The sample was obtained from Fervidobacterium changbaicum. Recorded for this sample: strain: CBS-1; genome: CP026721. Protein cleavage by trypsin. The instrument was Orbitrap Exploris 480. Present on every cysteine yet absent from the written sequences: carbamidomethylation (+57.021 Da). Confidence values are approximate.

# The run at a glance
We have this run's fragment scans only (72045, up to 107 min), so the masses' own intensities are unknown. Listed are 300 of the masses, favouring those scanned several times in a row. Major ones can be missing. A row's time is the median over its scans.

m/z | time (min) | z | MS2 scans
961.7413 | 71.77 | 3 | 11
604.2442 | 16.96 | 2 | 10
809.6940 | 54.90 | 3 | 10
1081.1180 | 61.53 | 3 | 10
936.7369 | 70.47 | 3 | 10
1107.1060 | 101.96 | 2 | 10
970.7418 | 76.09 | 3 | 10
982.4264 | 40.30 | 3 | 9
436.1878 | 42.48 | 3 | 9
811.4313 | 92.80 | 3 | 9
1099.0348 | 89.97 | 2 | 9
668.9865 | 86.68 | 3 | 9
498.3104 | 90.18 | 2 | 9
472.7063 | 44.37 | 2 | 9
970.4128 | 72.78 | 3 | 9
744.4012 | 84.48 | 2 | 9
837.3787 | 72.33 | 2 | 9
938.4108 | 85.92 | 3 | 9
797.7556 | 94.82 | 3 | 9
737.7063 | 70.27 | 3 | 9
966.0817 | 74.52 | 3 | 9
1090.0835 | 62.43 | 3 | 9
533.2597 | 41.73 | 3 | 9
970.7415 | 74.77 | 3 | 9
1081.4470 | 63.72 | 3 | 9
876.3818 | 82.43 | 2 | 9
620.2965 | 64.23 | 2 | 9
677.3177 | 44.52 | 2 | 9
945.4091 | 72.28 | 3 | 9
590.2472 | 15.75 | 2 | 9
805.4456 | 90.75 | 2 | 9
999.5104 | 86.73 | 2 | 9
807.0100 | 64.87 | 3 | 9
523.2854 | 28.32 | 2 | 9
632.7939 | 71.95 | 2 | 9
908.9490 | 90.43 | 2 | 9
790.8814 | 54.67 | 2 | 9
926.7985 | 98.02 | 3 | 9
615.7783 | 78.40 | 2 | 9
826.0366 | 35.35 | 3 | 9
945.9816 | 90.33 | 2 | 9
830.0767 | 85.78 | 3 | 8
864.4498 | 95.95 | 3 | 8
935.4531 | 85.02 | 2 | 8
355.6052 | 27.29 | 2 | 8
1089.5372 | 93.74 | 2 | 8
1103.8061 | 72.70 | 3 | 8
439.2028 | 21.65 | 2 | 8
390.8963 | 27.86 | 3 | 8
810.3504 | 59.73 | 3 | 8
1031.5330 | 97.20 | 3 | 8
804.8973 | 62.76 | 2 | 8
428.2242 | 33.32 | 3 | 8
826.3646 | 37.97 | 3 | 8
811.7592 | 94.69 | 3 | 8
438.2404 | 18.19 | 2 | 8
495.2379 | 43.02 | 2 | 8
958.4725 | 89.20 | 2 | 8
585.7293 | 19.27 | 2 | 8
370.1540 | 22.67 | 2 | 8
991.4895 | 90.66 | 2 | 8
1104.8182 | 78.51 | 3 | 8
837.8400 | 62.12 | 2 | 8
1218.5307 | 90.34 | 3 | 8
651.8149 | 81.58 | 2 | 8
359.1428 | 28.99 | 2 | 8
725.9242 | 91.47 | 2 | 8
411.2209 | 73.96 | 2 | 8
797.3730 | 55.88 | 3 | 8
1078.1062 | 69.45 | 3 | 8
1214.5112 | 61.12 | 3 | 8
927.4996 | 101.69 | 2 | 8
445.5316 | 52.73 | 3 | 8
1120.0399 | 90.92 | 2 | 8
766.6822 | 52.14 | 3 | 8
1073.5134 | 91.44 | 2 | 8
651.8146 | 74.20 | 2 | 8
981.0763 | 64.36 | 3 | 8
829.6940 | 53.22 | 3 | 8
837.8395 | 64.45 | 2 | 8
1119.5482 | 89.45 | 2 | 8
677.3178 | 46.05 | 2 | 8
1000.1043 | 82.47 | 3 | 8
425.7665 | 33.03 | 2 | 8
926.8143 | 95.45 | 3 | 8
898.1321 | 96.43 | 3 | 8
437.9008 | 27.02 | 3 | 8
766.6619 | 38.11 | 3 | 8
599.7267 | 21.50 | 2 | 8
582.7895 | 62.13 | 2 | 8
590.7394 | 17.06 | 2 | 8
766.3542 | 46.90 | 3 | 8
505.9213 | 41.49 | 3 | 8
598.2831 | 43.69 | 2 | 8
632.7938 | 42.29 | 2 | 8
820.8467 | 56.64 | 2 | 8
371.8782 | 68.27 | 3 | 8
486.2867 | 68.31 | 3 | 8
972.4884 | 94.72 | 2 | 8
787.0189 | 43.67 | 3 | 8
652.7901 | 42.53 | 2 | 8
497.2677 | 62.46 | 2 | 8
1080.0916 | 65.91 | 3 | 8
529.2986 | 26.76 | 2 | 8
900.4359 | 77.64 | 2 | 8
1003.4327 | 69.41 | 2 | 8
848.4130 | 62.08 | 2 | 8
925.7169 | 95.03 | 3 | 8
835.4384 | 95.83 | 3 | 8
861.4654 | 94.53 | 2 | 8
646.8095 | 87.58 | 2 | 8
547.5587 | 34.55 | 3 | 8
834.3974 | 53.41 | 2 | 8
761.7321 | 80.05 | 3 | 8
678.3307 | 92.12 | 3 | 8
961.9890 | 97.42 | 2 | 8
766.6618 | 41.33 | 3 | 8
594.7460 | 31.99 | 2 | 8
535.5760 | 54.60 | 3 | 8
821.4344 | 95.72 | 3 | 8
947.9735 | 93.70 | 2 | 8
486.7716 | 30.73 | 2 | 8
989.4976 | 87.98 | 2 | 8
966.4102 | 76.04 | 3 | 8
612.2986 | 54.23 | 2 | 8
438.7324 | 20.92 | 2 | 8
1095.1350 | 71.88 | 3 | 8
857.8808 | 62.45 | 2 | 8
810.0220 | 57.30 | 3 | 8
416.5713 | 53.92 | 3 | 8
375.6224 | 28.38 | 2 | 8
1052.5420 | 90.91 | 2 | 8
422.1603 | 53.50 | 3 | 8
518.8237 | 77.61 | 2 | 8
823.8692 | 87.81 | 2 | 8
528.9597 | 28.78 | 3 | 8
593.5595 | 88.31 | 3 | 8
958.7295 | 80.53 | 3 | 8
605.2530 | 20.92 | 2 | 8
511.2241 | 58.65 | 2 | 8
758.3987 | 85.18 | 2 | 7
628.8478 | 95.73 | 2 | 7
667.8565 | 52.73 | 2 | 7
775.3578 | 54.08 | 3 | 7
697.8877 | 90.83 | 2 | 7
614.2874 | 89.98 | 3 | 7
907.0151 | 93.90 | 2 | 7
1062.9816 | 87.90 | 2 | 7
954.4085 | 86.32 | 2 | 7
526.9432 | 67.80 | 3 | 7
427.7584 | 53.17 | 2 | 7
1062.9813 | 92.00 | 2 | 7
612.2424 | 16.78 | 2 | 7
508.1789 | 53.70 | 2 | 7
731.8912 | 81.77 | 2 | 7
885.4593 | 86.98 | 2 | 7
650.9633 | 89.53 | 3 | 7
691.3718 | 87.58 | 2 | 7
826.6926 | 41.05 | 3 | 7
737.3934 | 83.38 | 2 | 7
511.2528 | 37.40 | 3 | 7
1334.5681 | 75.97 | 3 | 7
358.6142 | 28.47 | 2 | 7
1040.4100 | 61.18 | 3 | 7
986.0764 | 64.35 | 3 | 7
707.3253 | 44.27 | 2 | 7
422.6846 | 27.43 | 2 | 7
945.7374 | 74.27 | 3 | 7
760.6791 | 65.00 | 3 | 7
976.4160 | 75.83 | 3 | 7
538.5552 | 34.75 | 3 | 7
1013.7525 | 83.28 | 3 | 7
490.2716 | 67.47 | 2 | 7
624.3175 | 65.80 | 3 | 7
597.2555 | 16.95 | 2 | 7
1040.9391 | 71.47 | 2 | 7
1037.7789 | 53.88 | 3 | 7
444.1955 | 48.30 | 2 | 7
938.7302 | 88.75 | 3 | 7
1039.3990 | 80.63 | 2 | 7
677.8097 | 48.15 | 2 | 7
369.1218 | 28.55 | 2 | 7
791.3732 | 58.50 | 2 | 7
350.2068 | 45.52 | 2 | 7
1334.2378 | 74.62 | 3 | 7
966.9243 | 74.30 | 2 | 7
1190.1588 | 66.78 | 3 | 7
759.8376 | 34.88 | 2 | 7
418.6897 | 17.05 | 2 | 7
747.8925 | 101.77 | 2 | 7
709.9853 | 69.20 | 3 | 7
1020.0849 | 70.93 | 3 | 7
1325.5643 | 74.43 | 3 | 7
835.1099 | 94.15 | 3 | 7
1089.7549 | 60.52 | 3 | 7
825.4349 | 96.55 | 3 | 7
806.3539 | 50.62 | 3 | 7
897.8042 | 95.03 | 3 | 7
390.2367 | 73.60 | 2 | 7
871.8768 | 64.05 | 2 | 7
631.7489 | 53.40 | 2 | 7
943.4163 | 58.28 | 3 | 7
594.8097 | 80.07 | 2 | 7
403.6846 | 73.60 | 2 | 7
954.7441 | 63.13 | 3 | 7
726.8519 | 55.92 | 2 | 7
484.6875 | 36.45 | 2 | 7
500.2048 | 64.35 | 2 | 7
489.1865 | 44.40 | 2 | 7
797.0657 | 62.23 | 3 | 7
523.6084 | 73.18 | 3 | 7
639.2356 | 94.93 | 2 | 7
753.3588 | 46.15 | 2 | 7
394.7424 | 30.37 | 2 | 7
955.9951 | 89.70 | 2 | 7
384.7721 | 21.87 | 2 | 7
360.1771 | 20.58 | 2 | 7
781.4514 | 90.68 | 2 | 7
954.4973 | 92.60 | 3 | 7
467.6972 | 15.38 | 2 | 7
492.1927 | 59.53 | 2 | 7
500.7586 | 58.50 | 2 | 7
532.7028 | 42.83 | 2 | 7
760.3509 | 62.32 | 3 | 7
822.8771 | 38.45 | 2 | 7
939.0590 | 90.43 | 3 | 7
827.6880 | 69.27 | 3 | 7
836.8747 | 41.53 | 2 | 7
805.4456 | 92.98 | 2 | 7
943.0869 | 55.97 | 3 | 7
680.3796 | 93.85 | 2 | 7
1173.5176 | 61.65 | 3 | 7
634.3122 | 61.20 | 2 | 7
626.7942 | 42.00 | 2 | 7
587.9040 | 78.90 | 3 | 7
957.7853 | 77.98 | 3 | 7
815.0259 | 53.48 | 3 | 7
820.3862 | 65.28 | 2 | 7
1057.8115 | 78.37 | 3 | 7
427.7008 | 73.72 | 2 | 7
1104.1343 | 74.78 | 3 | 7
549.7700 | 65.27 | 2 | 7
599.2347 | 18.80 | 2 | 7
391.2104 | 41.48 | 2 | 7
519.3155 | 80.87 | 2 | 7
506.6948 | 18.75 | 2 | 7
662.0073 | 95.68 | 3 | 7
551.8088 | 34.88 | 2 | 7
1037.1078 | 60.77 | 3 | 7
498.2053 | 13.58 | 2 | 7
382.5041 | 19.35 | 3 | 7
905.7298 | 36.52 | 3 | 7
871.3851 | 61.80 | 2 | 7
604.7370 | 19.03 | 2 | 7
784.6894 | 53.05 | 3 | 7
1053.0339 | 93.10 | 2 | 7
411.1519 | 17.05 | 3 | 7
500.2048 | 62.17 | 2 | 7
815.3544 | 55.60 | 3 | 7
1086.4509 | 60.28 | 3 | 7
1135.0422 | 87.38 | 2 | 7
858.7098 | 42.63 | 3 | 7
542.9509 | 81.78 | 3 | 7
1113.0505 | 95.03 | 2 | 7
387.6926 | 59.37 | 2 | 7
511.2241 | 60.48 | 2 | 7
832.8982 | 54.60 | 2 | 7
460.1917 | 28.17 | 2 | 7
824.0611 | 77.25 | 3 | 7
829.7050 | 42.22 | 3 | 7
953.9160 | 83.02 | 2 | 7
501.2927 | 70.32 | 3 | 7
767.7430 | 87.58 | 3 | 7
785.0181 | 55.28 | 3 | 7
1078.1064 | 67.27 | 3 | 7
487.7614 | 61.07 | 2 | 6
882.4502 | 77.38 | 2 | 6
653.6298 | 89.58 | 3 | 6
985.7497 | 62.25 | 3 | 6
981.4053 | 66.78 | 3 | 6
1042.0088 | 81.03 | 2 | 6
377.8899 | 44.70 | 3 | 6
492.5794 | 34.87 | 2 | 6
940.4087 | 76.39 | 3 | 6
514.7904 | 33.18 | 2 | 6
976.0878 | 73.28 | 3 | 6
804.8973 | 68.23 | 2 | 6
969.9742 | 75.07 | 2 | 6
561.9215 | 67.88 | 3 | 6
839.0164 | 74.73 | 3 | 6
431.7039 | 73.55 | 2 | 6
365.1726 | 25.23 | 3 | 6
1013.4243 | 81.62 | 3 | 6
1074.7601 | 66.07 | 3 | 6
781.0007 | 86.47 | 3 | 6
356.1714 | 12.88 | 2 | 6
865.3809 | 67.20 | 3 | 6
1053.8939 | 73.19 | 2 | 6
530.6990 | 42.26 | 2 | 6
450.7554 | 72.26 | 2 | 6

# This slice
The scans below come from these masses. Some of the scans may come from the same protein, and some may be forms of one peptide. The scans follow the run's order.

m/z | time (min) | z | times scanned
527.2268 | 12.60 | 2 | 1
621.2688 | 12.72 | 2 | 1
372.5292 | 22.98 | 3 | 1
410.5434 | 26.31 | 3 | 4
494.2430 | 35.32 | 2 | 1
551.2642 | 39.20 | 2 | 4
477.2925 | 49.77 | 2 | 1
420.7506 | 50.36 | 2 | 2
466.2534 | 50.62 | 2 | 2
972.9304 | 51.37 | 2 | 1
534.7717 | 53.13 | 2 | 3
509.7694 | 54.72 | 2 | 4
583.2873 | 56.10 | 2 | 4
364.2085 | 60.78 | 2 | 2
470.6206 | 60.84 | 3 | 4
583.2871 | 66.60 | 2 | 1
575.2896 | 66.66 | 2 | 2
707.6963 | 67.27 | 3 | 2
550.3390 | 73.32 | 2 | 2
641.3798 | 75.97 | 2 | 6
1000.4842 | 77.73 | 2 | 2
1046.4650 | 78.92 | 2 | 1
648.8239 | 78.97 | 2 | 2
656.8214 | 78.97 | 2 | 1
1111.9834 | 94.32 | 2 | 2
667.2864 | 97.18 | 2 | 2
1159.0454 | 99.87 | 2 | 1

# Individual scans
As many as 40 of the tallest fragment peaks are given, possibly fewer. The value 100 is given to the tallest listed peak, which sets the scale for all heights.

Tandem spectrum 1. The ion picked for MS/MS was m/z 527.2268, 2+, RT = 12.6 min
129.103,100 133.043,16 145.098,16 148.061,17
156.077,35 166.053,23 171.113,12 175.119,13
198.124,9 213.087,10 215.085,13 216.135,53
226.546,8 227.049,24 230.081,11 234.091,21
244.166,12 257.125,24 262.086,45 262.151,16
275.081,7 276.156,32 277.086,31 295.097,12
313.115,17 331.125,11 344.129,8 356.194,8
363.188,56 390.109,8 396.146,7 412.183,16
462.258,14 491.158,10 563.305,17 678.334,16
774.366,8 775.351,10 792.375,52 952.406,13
Interpretation: TCNDTVSKE - fairly confident
Marked peaks: 148.061 -> y1, 276.156 -> y2, 363.188 -> y3, 462.258 -> y4, 563.305 -> y5, 678.334 -> y6, 792.375 -> y7, 952.406 -> y8, 262.086 -> b2, 491.158 -> b4, 774.366 -> y7-H2O, 775.351 -> y7-NH3, 234.091 -> a2, 313.115 -> int NDT-H2O, 331.125 -> int NDT, 390.109 -> int CND, 133.043 -> immonium C(cam)

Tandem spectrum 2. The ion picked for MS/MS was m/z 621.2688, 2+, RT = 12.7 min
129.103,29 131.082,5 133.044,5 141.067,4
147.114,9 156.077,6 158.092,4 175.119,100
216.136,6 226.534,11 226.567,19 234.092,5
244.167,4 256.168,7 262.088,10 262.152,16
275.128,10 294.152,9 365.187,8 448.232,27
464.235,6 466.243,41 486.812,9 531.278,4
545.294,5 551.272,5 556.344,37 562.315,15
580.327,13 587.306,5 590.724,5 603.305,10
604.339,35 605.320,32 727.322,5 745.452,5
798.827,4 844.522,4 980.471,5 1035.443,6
Compared with scan 1, this peptide measures about 188.08 Da heavier. Recurring here: that scan's b2. Shifted by that mass: scan 1's y2 to 464.235 (y4 here), y3 to 551.272 (y5 here), y7 to 980.471 (y9 here).
Interpretation: TCNDTVSKETS - leaning
Marked peaks: 464.235 -> y4, 551.272 -> y5, 980.471 -> y9, 262.088 -> b2, 1035.443 -> b9, 234.092 -> a2, 133.044 -> immonium C(cam)

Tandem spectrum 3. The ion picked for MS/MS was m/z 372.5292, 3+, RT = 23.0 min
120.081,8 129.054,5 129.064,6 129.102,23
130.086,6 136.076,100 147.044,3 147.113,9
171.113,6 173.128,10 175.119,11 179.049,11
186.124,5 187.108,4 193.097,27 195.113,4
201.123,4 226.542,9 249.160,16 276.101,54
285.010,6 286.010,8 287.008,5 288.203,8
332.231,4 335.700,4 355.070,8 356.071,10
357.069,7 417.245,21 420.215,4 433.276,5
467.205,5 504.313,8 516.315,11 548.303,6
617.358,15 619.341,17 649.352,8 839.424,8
Interpretation: YLGYDATGKK - confident
Marked peaks: 147.113 -> y1, 332.231 -> y3, 433.276 -> y4, 504.313 -> y5, 619.341 -> y6, 839.424 -> y8, 420.215 -> y8^2, 129.102 -> y1-H2O, 130.086 -> y1-NH3, 249.160 -> a2, 136.076 -> immonium Y

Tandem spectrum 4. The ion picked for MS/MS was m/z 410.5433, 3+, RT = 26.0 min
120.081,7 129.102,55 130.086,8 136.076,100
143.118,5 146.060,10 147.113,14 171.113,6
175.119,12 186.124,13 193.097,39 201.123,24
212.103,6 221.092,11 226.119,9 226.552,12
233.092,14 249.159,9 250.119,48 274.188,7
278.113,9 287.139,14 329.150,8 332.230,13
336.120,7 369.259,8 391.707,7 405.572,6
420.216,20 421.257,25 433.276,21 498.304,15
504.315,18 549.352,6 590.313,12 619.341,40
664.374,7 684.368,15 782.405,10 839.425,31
Against scan 3, this peptide measures about 114.04 Da heavier. Shared peaks include that scan's y1, y3, y4, y5, y6, y8 and y8^2.
Interpretation: NYLGYDATGKK - confident
Marked peaks: 147.113 -> y1, 332.230 -> y3, 433.276 -> y4, 504.315 -> y5, 619.341 -> y6, 782.405 -> y7, 391.707 -> y7^2, 839.425 -> y8, 420.216 -> y8^2, 278.113 -> b2, 129.102 -> y1-H2O, 130.086 -> y1-NH3, 250.119 -> a2, 143.118 -> int LG-CO, 171.113 -> int LG, 186.124 -> int GK, 193.097 -> int GY-CO, 221.092 -> int GY, 336.120 -> int GYD, 136.076 -> immonium Y

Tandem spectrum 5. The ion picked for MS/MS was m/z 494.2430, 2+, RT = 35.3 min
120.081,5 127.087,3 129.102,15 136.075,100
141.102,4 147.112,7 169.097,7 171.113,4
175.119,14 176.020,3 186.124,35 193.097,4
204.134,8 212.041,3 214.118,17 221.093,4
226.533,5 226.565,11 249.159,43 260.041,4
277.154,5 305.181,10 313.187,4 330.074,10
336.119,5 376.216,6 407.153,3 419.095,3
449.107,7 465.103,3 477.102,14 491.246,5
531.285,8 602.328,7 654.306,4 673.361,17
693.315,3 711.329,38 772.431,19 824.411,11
Against scan 3, the neutral mass is about 128.09 Da lighter. Recurring here: scan 3's y1. Moved by the same mass: that scan's y3 to 204.134 (y2 here), y4 to 305.181 (y3 here), y5 to 376.216 (y4 here), y6 to 491.246 (y5 here), y8 to 711.329 (y7 here).
Interpretation: YLGYDATGK - confident
Marked peaks: 147.112 -> y1, 204.134 -> y2, 305.181 -> y3, 376.216 -> y4, 491.246 -> y5, 654.306 -> y6, 711.329 -> y7, 824.411 -> y8, 277.154 -> b2, 129.102 -> y1-H2O, 186.124 -> y2-H2O, 693.315 -> y7-H2O, 249.159 -> a2, 171.113 -> int LG, 193.097 -> int GY-CO, 221.093 -> int GY, 336.119 -> int GYD, 407.153 -> int GYDA, 136.075 -> immonium Y

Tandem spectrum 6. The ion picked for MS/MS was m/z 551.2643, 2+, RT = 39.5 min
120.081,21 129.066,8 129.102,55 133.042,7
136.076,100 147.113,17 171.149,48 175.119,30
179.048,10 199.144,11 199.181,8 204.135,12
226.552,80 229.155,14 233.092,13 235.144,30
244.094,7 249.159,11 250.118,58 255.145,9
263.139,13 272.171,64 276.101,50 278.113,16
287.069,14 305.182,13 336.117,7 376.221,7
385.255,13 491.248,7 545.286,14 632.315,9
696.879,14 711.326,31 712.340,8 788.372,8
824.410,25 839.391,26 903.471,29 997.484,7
Compared with scan 5, this peptide measures about 114.04 Da heavier. Shared peaks include that scan's y1, y2, y3, y4, y5, y7 and y8.
Interpretation: NYLGYDATGK - confident
Marked peaks: 147.113 -> y1, 204.135 -> y2, 305.182 -> y3, 376.221 -> y4, 491.248 -> y5, 711.326 -> y7, 824.410 -> y8, 278.113 -> b2, 129.102 -> y1-H2O, 250.118 -> a2, 336.117 -> int GYD, 136.076 -> immonium Y

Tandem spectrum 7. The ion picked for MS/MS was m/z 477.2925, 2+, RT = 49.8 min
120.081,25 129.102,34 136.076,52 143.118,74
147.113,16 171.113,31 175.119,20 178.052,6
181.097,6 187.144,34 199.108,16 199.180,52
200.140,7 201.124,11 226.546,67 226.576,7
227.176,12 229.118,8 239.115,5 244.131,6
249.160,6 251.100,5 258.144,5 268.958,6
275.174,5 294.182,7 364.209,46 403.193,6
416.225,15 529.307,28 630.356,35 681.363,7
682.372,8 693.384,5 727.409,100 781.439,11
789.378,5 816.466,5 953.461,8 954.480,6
Interpretation: ILPTLSGPR - tentative; IIPTLSGPR - tentative
Marked peaks for the leading candidate: 175.119 -> y1, 416.225 -> y4, 529.307 -> y5, 630.356 -> y6, 727.409 -> y7, 364.209 -> y7^2, 227.176 -> b2, 199.180 -> a2, 258.144 -> int LSG

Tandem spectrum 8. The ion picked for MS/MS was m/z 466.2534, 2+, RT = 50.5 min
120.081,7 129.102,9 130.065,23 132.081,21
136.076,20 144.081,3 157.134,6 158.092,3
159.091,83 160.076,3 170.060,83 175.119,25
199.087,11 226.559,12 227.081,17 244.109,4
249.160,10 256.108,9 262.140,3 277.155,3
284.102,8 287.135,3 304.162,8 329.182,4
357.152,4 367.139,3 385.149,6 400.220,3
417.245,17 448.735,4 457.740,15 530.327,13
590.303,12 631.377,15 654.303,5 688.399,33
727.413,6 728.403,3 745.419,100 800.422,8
Interpretation: WGGTLIER - confident
Marked peaks: 175.119 -> y1, 304.162 -> y2, 417.245 -> y3, 530.327 -> y4, 631.377 -> y5, 688.399 -> y6, 745.419 -> y7, 244.109 -> b2, 158.092 -> y1-NH3, 287.135 -> y2-NH3, 400.220 -> y3-NH3, 727.413 -> y7-H2O, 457.740 -> parent-NH3^2, 329.182 -> int GGTL, 159.091 -> immonium W

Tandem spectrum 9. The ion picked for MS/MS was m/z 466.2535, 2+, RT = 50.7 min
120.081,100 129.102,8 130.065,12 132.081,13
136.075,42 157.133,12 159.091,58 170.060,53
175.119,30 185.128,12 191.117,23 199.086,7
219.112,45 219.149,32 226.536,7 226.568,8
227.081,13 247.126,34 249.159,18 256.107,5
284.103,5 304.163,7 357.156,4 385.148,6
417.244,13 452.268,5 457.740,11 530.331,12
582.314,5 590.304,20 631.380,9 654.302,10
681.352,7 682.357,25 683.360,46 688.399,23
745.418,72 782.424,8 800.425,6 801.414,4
Same precursor as scan 8 and at about the same time. The peaks in common include that scan's y1, y2, y3, y4, y5, y6 and y7.
Interpretation: WGGTLIER - confident
Marked peaks: 175.119 -> y1, 304.163 -> y2, 417.244 -> y3, 530.331 -> y4, 631.380 -> y5, 688.399 -> y6, 745.418 -> y7, 457.740 -> parent-NH3^2, 159.091 -> immonium W

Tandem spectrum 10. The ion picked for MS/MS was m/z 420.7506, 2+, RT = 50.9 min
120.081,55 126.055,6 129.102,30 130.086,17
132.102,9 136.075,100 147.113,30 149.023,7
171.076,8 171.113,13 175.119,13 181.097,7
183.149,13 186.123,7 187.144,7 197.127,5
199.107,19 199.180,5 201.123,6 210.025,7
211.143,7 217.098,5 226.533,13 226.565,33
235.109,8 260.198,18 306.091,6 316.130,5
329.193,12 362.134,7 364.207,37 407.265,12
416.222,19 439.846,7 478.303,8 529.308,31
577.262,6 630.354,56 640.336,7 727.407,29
Interpretation: LPTLSGPR - tentative; IPTLSGPR - tentative
Marked peaks for the leading candidate: 175.119 -> y1, 329.193 -> y3, 416.222 -> y4, 529.308 -> y5, 630.354 -> y6, 727.407 -> y7, 364.207 -> y7^2, 211.143 -> b2, 407.265 -> b4-H2O, 183.149 -> a2

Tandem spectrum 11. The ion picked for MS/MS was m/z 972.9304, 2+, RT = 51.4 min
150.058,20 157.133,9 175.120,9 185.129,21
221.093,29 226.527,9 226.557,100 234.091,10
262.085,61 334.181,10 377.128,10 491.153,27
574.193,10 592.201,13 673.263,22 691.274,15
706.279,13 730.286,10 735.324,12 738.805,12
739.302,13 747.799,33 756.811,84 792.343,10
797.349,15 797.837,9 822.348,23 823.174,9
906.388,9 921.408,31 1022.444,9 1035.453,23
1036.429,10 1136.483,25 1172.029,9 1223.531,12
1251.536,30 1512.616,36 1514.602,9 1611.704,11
Interpretation: TCNDTVSKETSSSDVIAM - confident
Marked peaks: 150.058 -> y1, 221.093 -> y2, 334.181 -> y3, 262.085 -> b2, 491.153 -> b4, 592.201 -> b5, 691.274 -> b6, 906.388 -> b8, 1035.453 -> b9, 1136.483 -> b10, 1223.531 -> b11, 1512.616 -> b14, 756.811 -> b14^2, 1611.704 -> b15, 574.193 -> b5-H2O, 673.263 -> b6-H2O, 747.799 -> b14-H2O^2, 797.349 -> b15-H2O^2, 797.837 -> b15-NH3^2, 234.091 -> a2, 157.133 -> int IA-CO, 185.129 -> int IA, 377.128 -> int SSSD

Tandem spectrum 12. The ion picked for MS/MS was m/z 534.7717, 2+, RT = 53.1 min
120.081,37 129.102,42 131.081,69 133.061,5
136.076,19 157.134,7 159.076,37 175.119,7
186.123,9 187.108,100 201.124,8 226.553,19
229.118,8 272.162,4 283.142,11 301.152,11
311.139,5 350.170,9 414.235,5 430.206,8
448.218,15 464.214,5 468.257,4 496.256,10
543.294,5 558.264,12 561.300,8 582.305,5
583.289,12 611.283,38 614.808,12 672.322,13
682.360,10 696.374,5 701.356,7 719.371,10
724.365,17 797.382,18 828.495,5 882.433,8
Interpretation: SAIDGKFYPA - confident
Marked peaks: 187.108 -> y2, 350.170 -> y3, 682.360 -> y6, 797.382 -> y7, 159.076 -> b2, 272.162 -> b3, 719.371 -> b7, 882.433 -> b8, 701.356 -> b7-H2O, 131.081 -> a2, 186.123 -> int GK, 201.124 -> int ID-CO, 229.118 -> int ID, 283.142 -> int FY-CO, 301.152 -> int DGK, 311.139 -> int FY, 414.235 -> int IDGK, 448.218 -> int DGKF, 496.256 -> int GKFY, 120.081 -> immonium F, 136.076 -> immonium Y

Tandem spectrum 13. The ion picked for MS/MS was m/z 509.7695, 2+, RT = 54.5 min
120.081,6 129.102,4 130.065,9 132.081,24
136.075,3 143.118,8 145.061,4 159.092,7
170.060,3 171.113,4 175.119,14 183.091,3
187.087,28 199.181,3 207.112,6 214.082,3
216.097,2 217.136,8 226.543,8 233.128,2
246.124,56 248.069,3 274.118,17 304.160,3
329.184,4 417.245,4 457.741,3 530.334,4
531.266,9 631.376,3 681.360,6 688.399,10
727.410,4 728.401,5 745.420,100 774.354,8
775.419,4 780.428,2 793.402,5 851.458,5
Compared with scan 9, this peptide measures about 87.03 Da heavier. Shared peaks include that scan's y1, y2, y3, y4, y5, y6 and y7.
Interpretation: SWGGTLIER - confident
Marked peaks: 175.119 -> y1, 304.160 -> y2, 417.245 -> y3, 530.334 -> y4, 631.376 -> y5, 688.399 -> y6, 745.420 -> y7, 274.118 -> b2, 727.410 -> y7-H2O, 457.741 -> y8-NH3^2, 246.124 -> a2, 216.097 -> int GGT, 329.184 -> int GGTL, 159.092 -> immonium W

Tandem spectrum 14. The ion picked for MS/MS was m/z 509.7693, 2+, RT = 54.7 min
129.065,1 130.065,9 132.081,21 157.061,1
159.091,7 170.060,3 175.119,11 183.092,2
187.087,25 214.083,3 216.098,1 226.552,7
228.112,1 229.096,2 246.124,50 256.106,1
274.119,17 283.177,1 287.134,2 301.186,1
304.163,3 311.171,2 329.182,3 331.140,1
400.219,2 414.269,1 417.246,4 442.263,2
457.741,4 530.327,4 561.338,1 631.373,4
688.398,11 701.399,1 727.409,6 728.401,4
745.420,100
Same precursor as scan 13 and at about the same time. Recurring here: that scan's b2, y1, y2, y3, y4, y5, y6 and y7.
Interpretation: SWGGTLIER - confident
Marked peaks: 175.119 -> y1, 304.163 -> y2, 417.246 -> y3, 530.327 -> y4, 631.373 -> y5, 688.398 -> y6, 745.420 -> y7, 274.119 -> b2, 331.140 -> b3, 287.134 -> y2-NH3, 400.219 -> y3-NH3, 727.409 -> y7-H2O, 728.401 -> y7-NH3, 457.741 -> y8-NH3^2, 256.106 -> b2-H2O, 246.124 -> a2, 216.098 -> int GGT, 329.182 -> int GGTL, 159.091 -> immonium W

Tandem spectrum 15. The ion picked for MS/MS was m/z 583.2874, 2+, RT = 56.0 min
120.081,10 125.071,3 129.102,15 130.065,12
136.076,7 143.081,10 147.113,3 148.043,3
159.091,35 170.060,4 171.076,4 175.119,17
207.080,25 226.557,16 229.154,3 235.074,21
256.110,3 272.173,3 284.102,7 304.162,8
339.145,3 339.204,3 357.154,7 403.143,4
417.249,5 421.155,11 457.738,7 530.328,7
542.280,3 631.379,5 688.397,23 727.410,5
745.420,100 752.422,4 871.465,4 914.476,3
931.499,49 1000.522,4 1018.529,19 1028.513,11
Against scan 13, this peptide measures about 147.04 Da heavier. The peaks in common include that scan's y1, y2, y3, y4, y5, y6 and y7. Moved by the same mass: scan 13's b2 to 421.155 (b3 here).
Interpretation: M(+15.99)SWGGTLIER - confident
Marked peaks: 175.119 -> y1, 304.162 -> y2, 417.249 -> y3, 530.328 -> y4, 631.379 -> y5, 688.397 -> y6, 745.420 -> y7, 931.499 -> y8, 1018.529 -> y9, 235.074 -> b2, 421.155 -> b3, 727.410 -> y7-H2O, 914.476 -> y8-NH3, 457.738 -> y8-NH3^2, 1000.522 -> y9-H2O, 171.076 -> b2-CH4SO, 357.154 -> b3-CH4SO, 403.143 -> b3-H2O, 207.080 -> a2, 159.091 -> immonium W

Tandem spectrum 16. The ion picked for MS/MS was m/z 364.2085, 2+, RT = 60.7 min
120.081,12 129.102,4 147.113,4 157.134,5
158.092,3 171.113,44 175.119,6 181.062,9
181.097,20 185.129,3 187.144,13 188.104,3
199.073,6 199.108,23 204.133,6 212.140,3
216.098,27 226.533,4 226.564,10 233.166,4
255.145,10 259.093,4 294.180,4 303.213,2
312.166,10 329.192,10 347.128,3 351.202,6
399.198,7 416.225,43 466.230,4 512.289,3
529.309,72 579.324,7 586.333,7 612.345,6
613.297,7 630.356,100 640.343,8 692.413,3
Interpretation: PTLSGPR - confident
Marked peaks: 175.119 -> y1, 329.192 -> y3, 416.225 -> y4, 529.309 -> y5, 630.356 -> y6, 199.108 -> b2, 158.092 -> y1-NH3, 255.145 -> y2-NH3, 312.166 -> y3-NH3, 399.198 -> y4-NH3, 612.345 -> y6-H2O, 181.097 -> b2-H2O, 294.180 -> b3-H2O, 171.113 -> a2

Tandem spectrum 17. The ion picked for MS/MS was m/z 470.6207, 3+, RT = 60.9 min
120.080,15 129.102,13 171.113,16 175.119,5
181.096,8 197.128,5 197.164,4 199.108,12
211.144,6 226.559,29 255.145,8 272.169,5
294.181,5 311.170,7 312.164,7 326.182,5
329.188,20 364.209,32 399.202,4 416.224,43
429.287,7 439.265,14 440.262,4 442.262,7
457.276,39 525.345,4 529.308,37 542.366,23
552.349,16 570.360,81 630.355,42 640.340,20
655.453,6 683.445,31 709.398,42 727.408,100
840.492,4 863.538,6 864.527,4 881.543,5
Interpretation: KGGTLILPTLSGPR - tentative; KGGTLIIPTLSGPR - tentative
Marked peaks for the leading candidate: 175.119 -> y1, 272.169 -> y2, 416.224 -> y4, 529.308 -> y5, 630.355 -> y6, 727.408 -> y7, 364.209 -> y7^2, 840.492 -> y8, 457.276 -> b5, 570.360 -> b6, 683.445 -> b7, 881.543 -> b9, 255.145 -> y2-NH3, 312.164 -> y3-NH3, 399.202 -> y4-NH3, 709.398 -> y7-H2O, 326.182 -> b4-H2O, 439.265 -> b5-H2O, 552.349 -> b6-H2O, 863.538 -> b9-H2O, 542.366 -> a6, 655.453 -> a7, 171.113 -> int PT-CO, 181.096 -> int PT-H2O, 199.108 -> int PT, 211.144 -> int LP

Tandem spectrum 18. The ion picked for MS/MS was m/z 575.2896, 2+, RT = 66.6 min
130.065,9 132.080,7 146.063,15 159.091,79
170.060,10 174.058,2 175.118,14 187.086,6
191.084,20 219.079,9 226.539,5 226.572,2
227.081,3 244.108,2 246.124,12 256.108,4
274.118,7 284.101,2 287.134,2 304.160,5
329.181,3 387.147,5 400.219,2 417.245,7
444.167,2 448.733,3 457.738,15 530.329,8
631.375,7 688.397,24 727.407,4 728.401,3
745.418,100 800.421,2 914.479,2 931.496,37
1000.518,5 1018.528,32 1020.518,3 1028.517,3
Relative to scan 15, the neutral mass is about 16.00 Da lighter. Shared peaks include scan 15's y2, y3, y4, y5, y6, y7, y8 and y9. Moved by the same mass: scan 15's b2 to 219.079.
Interpretation: MSWGGTLIER - confident
Marked peaks: 175.118 -> y1, 304.160 -> y2, 417.245 -> y3, 530.329 -> y4, 631.375 -> y5, 688.397 -> y6, 745.418 -> y7, 931.496 -> y8, 1018.528 -> y9, 219.079 -> b2, 287.134 -> y2-NH3, 400.219 -> y3-NH3, 727.407 -> y7-H2O, 457.738 -> y8-NH3^2, 1000.518 -> y9-H2O, 387.147 -> b3-H2O, 444.167 -> b4-H2O, 191.084 -> a2, 244.108 -> int WG, 246.124 -> int SW-CO, 256.108 -> int SW-H2O, 274.118 -> int SW, 329.181 -> int GGTL, 159.091 -> immonium W

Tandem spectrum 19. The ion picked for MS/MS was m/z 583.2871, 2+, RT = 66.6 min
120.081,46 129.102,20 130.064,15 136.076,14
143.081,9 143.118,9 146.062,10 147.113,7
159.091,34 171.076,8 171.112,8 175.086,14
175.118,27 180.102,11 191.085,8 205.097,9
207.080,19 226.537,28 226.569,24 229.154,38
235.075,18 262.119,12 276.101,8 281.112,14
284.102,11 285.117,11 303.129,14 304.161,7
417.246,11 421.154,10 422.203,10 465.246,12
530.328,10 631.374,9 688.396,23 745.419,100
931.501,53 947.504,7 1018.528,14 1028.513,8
The same precursor as scan 15, but 11 min later. Recurring here: that scan's y2, y3, y4, y5, y6, y7, y8 and y9.
Interpretation: M(+15.99)SWGGTLIER - confident
Marked peaks: 175.118 -> y1, 304.161 -> y2, 417.246 -> y3, 530.328 -> y4, 631.374 -> y5, 688.396 -> y6, 745.419 -> y7, 931.501 -> y8, 1018.528 -> y9, 235.075 -> b2, 421.154 -> b3, 171.076 -> b2-CH4SO, 207.080 -> a2, 159.091 -> immonium W

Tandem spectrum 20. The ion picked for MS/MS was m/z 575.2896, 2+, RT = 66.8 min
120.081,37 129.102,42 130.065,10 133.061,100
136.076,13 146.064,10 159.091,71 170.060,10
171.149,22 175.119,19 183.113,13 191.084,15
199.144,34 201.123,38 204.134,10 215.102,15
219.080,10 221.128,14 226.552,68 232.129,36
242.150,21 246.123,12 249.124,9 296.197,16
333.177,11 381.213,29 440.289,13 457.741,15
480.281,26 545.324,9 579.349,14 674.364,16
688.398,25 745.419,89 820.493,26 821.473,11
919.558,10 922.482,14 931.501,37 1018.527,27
The same precursor as scan 18 and at about the same time. The peaks in common include that scan's b2, y1, y6, y7, y8 and y9.
Interpretation: MSWGGTLIER - confident
Marked peaks: 175.119 -> y1, 688.398 -> y6, 745.419 -> y7, 931.501 -> y8, 1018.527 -> y9, 219.080 -> b2, 457.741 -> y8-NH3^2, 191.084 -> a2, 159.091 -> immonium W

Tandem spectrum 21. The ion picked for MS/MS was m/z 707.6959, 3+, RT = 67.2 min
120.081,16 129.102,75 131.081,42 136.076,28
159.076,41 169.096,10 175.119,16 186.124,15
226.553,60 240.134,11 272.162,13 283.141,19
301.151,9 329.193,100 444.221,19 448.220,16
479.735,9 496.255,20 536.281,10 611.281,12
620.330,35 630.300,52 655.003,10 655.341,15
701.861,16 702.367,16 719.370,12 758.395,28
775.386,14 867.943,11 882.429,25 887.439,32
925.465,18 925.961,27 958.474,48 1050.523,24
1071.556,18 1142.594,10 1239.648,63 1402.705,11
Relative to scan 12, the neutral mass is about 1052.54 Da heavier. The peaks in common include scan 12's b2, b3, b7 and b8. Moved by the same mass: scan 12's y2 to 1239.648 (y11 here), y3 to 1402.705 (y12 here).
Interpretation: SAIDGKFYPALAEKWDGPR - confident
Marked peaks: 175.119 -> y1, 329.193 -> y3, 444.221 -> y4, 630.300 -> y5, 758.395 -> y6, 887.439 -> y7, 958.474 -> y8, 479.735 -> y8^2, 1071.556 -> y9, 536.281 -> y9^2, 1142.594 -> y10, 1239.648 -> y11, 620.330 -> y11^2, 1402.705 -> y12, 701.861 -> y12^2, 775.386 -> y13^2, 867.943 -> y15^2, 655.003 -> y17^3, 159.076 -> b2, 272.162 -> b3, 719.370 -> b7, 882.429 -> b8, 1050.523 -> b10, 925.465 -> b17^2, 131.081 -> a2, 169.096 -> int PA, 186.124 -> int GK, 301.151 -> int DGK, 448.220 -> int DGKF, 496.255 -> int GKFY, 120.081 -> immonium F, 136.076 -> immonium Y, 655.341 -> y17^3 iso1, 702.367 -> y12^2 iso1, 925.961 -> b17^2 iso1

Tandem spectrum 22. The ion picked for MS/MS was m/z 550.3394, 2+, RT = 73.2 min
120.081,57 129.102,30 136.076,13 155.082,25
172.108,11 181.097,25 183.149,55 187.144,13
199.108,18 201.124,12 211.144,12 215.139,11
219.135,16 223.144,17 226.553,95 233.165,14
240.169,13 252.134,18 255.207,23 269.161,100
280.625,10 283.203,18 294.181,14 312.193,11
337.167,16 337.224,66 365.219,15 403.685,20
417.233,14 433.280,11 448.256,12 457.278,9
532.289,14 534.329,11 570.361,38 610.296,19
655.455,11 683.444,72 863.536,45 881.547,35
Interpretation: KGGTLILPTLS - tentative; KGGTLIIPTLS - tentative
Marked peaks for the leading candidate: 219.135 -> y2, 417.233 -> y4, 457.278 -> b5, 570.361 -> b6, 683.444 -> b7, 881.547 -> b9, 201.124 -> y2-H2O, 863.536 -> b9-H2O, 655.455 -> a7, 294.181 -> int LPT-H2O, 312.193 -> int LPT

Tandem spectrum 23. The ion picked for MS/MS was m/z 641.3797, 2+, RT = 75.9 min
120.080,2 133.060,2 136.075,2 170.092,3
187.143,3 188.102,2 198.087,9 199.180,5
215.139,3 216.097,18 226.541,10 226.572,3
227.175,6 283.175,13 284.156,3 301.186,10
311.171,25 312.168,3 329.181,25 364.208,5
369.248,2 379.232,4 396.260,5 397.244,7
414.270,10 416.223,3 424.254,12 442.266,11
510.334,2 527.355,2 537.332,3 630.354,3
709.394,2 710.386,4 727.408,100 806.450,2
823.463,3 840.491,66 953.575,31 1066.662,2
Interpretation: GGTLILPTLSGPR - tentative; GGTLIIPTLSGPR - tentative
Marked peaks for the leading candidate: 416.223 -> y4, 630.354 -> y6, 727.408 -> y7, 364.208 -> y7^2, 840.491 -> y8, 1066.662 -> y10, 216.097 -> b3, 329.181 -> b4, 442.266 -> b5, 312.168 -> y3-NH3, 709.394 -> y7-H2O, 710.386 -> y7-NH3, 823.463 -> y8-NH3, 198.087 -> b3-H2O, 311.171 -> b4-H2O, 424.254 -> b5-H2O, 188.102 -> a3, 301.186 -> a4, 414.270 -> a5, 187.143 -> int TL-CO, 199.180 -> int LI-CO, 215.139 -> int TL, 227.175 -> int LI

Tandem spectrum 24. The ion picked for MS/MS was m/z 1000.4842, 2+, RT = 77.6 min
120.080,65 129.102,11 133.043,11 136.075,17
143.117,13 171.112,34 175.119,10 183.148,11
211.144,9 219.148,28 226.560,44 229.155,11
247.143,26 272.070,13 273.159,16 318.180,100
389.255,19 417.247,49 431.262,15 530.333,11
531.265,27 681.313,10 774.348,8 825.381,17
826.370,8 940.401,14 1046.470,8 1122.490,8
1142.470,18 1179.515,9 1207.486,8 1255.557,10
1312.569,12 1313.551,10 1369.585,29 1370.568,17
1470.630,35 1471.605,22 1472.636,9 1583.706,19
Interpretation: no reliable match

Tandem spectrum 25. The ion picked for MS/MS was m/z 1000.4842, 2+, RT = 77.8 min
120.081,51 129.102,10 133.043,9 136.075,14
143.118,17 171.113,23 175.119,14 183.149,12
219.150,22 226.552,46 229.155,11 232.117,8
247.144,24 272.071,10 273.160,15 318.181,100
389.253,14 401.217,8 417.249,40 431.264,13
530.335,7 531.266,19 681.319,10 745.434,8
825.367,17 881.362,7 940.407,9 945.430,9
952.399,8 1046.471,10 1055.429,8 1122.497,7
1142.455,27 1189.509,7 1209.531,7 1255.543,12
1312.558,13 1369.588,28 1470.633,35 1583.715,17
Interpretation: no confident match

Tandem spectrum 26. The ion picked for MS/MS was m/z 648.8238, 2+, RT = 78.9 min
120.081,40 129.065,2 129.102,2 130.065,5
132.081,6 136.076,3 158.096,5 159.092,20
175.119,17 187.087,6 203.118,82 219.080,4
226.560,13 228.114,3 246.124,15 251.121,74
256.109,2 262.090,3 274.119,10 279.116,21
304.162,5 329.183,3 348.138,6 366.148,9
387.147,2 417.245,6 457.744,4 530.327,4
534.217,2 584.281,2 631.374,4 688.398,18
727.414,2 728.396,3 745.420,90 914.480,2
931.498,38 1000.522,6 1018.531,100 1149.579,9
Compared with scan 18, the neutral mass is about 147.07 Da heavier. Shared peaks include that scan's y2, y3, y4, y5, y6, y7, y8 and y9. Shifted by that mass: scan 18's b2 to 366.148 (b3 here).
Interpretation: FMSWGGTLIER - confident
Marked peaks: 175.119 -> y1, 304.162 -> y2, 417.245 -> y3, 530.327 -> y4, 631.374 -> y5, 688.398 -> y6, 745.420 -> y7, 931.498 -> y8, 1018.531 -> y9, 1149.579 -> y10, 279.116 -> b2, 366.148 -> b3, 727.414 -> y7-H2O, 728.396 -> y7-NH3, 914.480 -> y8-NH3, 457.744 -> y8-NH3^2, 1000.522 -> y9-H2O, 348.138 -> b3-H2O, 534.217 -> b4-H2O, 251.121 -> a2, 219.080 -> int MS, 246.124 -> int SW-CO, 256.109 -> int SW-H2O, 274.119 -> int SW, 329.183 -> int GGTL, 120.081 -> immonium F, 159.092 -> immonium W

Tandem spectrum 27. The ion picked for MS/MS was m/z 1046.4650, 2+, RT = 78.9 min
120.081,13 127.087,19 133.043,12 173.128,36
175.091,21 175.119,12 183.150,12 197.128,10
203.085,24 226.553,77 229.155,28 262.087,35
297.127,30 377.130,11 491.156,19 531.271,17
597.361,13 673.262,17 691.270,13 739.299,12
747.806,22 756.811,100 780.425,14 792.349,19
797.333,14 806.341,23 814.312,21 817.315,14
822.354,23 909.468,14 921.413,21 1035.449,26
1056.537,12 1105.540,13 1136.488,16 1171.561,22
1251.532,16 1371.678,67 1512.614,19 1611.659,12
Against scan 11, this peptide measures about 147.07 Da heavier. Shared peaks include scan 11's b2, b4, b6, b9, b10, b14 and b14^2. Shifted by that mass: that scan's y1 to 297.127 (y2 here).
Interpretation: TCNDTVSKETSSSDVIAMF - fairly confident
Marked peaks: 297.127 -> y2, 262.087 -> b2, 491.156 -> b4, 691.270 -> b6, 1035.449 -> b9, 1136.488 -> b10, 1512.614 -> b14, 756.811 -> b14^2, 806.341 -> b15^2, 673.262 -> b6-H2O, 747.806 -> b14-H2O^2, 797.333 -> b15-H2O^2, 377.130 -> int SSSD, 120.081 -> immonium F, 133.043 -> immonium C(cam)

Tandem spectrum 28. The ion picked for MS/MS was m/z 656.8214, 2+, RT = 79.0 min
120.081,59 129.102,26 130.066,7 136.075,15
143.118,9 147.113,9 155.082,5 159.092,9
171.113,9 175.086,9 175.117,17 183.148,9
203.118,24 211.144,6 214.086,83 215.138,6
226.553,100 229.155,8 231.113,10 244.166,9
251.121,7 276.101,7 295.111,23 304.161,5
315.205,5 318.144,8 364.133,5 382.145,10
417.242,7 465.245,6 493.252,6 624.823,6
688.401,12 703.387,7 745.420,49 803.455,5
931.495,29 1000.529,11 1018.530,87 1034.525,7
Relative to scan 26, the neutral mass is about 16.00 Da heavier. Shared peaks include scan 26's y1, y2, y3, y6, y7, y8 and y9. Shifted by that mass: that scan's b2 to 295.111, b3 to 382.145.
Interpretation: FM(+15.99)SWGGTLIER - confident
Marked peaks: 175.117 -> y1, 304.161 -> y2, 417.242 -> y3, 688.401 -> y6, 745.420 -> y7, 931.495 -> y8, 1018.530 -> y9, 295.111 -> b2, 382.145 -> b3, 1000.529 -> y9-H2O, 231.113 -> b2-CH4SO, 318.144 -> b3-CH4SO, 364.133 -> b3-H2O, 624.823 -> parent-CH4SO^2, 215.138 -> int TL, 120.081 -> immonium F, 159.092 -> immonium W

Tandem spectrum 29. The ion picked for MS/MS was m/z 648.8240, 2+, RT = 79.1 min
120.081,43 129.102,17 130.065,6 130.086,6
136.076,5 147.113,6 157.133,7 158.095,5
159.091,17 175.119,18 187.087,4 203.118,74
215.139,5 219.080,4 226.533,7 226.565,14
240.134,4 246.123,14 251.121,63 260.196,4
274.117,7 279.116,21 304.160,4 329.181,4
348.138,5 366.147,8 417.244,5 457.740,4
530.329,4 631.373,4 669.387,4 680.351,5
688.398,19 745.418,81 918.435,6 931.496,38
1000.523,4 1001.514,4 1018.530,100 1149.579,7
Same precursor as scan 26 and at about the same time. The peaks in common include that scan's y3, y4, y5, y6, y7, y8, y9 and y10.
Interpretation: FMSWGGTLIER - confident
Marked peaks: 175.119 -> y1, 304.160 -> y2, 417.244 -> y3, 530.329 -> y4, 631.373 -> y5, 688.398 -> y6, 745.418 -> y7, 931.496 -> y8, 1018.530 -> y9, 1149.579 -> y10, 279.116 -> b2, 366.147 -> b3, 457.740 -> y8-NH3^2, 1000.523 -> y9-H2O, 348.138 -> b3-H2O, 251.121 -> a2, 215.139 -> int TL, 219.080 -> int MS, 246.123 -> int SW-CO, 274.117 -> int SW, 329.181 -> int GGTL, 120.081 -> immonium F, 159.091 -> immonium W

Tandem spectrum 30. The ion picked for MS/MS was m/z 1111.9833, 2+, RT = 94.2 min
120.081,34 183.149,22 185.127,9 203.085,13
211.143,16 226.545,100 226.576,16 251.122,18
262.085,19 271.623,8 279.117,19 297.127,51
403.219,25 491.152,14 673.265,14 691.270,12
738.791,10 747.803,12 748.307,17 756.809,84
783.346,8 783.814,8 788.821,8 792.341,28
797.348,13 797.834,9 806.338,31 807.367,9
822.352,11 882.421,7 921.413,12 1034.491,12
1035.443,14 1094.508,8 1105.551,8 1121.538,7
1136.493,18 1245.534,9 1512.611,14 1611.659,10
Against scan 27, the neutral mass is about 131.04 Da heavier. Recurring here: scan 27's b2, b4, b6, b9, b10, b14, b14^2 and b15^2.
Interpretation: TCNDTVSKETSSSDVIAMFM - fairly confident
Marked peaks: 297.127 -> y2, 262.085 -> b2, 491.152 -> b4, 691.270 -> b6, 1035.443 -> b9, 1136.493 -> b10, 1512.611 -> b14, 756.809 -> b14^2, 1611.659 -> b15, 806.338 -> b15^2, 279.117 -> y2-H2O, 807.367 -> y15-H2O^2, 673.265 -> b6-H2O, 747.803 -> b14-H2O^2, 748.307 -> b14-NH3^2, 797.348 -> b15-H2O^2, 797.834 -> b15-NH3^2, 185.127 -> int IA, 203.085 -> int AM, 120.081 -> immonium F

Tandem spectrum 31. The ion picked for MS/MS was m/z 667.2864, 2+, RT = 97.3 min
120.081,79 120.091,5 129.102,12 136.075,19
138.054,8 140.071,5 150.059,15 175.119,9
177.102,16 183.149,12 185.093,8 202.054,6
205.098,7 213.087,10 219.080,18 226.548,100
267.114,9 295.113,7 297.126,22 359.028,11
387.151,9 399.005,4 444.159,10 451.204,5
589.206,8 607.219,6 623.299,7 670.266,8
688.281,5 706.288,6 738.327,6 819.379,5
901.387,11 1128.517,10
Interpretation: ETSSSDVIAM(+15.99)FM - confident
Marked peaks: 150.059 -> y1, 297.126 -> y2, 444.159 -> y3, 607.219 -> b6, 706.288 -> b7, 819.379 -> b8, 451.204 -> y4-CH4SO, 213.087 -> b2-H2O, 387.151 -> b4-H2O, 589.206 -> b6-H2O, 688.281 -> b7-H2O, 120.081 -> immonium F

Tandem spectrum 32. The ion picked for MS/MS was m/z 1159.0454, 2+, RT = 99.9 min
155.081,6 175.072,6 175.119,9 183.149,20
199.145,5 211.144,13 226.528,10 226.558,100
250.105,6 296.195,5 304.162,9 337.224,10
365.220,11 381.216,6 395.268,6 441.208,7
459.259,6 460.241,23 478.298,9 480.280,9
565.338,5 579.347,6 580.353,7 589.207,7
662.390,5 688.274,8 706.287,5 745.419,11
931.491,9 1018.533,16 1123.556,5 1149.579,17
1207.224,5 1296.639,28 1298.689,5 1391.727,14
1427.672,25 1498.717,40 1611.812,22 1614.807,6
Relative to scan 29, the neutral mass is about 1020.44 Da heavier. Shared peaks include scan 29's y1, y2, y7, y8, y9 and y10.
Interpretation: ETSSSDVIAMFMSWGGTLIER - confident
Marked peaks: 175.119 -> y1, 304.162 -> y2, 745.419 -> y7, 931.491 -> y8, 1018.533 -> y9, 1149.579 -> y10, 1296.639 -> y11, 1427.672 -> y12, 1498.717 -> y13, 1611.812 -> y14, 706.287 -> b7, 589.207 -> b6-H2O, 688.274 -> b7-H2O

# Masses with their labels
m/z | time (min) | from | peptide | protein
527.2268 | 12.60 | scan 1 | TCNDTVSKE | Peptide ABC transporter substrate-binding protein (A0ABX5QSF3)
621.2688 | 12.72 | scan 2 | TCNDTVSKETS (uncertain) | Peptide ABC transporter substrate-binding protein (A0ABX5QSF3), if the peptide is right
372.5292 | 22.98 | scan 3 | YLGYDATGKK | Peptide ABC transporter substrate-binding protein (A0ABX5QSF3)
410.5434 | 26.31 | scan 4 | NYLGYDATGKK | Peptide ABC transporter substrate-binding protein (A0ABX5QSF3)
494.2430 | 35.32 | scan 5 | YLGYDATGK | Peptide ABC transporter substrate-binding protein (A0ABX5QSF3)
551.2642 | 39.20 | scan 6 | NYLGYDATGK | Peptide ABC transporter substrate-binding protein (A0ABX5QSF3)
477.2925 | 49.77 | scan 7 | ILPTLSGPR (I or L uncertain) | Peptide ABC transporter substrate-binding protein (A0ABX5QSF3)
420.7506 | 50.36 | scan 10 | LPTLSGPR (I or L uncertain) | Peptide ABC transporter substrate-binding protein (A0ABX5QSF3)
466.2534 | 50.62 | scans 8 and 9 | WGGTLIER | Peptide ABC transporter substrate-binding protein (A0ABX5QSF3)
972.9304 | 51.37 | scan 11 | TCNDTVSKETSSSDVIAM | Peptide ABC transporter substrate-binding protein (A0ABX5QSF3)
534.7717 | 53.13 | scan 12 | SAIDGKFYPA | Peptide ABC transporter substrate-binding protein (A0ABX5QSF3)
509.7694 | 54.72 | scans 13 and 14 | SWGGTLIER | Peptide ABC transporter substrate-binding protein (A0ABX5QSF3)
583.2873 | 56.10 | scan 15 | M(+15.99)SWGGTLIER | Peptide ABC transporter substrate-binding protein (A0ABX5QSF3)
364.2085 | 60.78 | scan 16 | PTLSGPR | Peptide ABC transporter substrate-binding protein (A0ABX5QSF3)
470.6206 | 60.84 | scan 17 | KGGTLILPTLSGPR (I or L uncertain) | Peptide ABC transporter substrate-binding protein (A0ABX5QSF3)
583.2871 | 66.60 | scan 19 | M(+15.99)SWGGTLIER | Peptide ABC transporter substrate-binding protein (A0ABX5QSF3)
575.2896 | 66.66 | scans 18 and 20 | MSWGGTLIER | Peptide ABC transporter substrate-binding protein (A0ABX5QSF3)
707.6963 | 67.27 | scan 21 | SAIDGKFYPALAEKWDGPR | Peptide ABC transporter substrate-binding protein (A0ABX5QSF3)
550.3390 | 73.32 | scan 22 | KGGTLILPTLS (I or L uncertain) | Peptide ABC transporter substrate-binding protein (A0ABX5QSF3)
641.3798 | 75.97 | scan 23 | GGTLILPTLSGPR (I or L uncertain) | Peptide ABC transporter substrate-binding protein (A0ABX5QSF3)
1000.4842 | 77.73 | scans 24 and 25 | unknown | -
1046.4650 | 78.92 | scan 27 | TCNDTVSKETSSSDVIAMF | Peptide ABC transporter substrate-binding protein (A0ABX5QSF3)
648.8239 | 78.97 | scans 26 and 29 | FMSWGGTLIER | Peptide ABC transporter substrate-binding protein (A0ABX5QSF3)
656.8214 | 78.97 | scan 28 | FM(+15.99)SWGGTLIER | Peptide ABC transporter substrate-binding protein (A0ABX5QSF3)
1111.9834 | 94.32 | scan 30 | TCNDTVSKETSSSDVIAMFM | Peptide ABC transporter substrate-binding protein (A0ABX5QSF3)
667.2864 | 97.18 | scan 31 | ETSSSDVIAM(+15.99)FM | Peptide ABC transporter substrate-binding protein (A0ABX5QSF3)
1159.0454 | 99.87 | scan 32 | ETSSSDVIAMFMSWGGTLIER | Peptide ABC transporter substrate-binding protein (A0ABX5QSF3)

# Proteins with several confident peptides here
- Scans 1, 3, 4, 5, 6, 7, 8, 9, 10, 11, 12, 13, 14, 15, 16, 17, 18, 19, 20, 21, 22, 23, 26, 27, 28, 29, 30, 31 and 32: 22 peptides of Peptide ABC transporter substrate-binding protein (CBS1_06675, A0ABX5QSF3). These scans cover residues 20-91 of its 582 residues. Scan 2 may belong here too.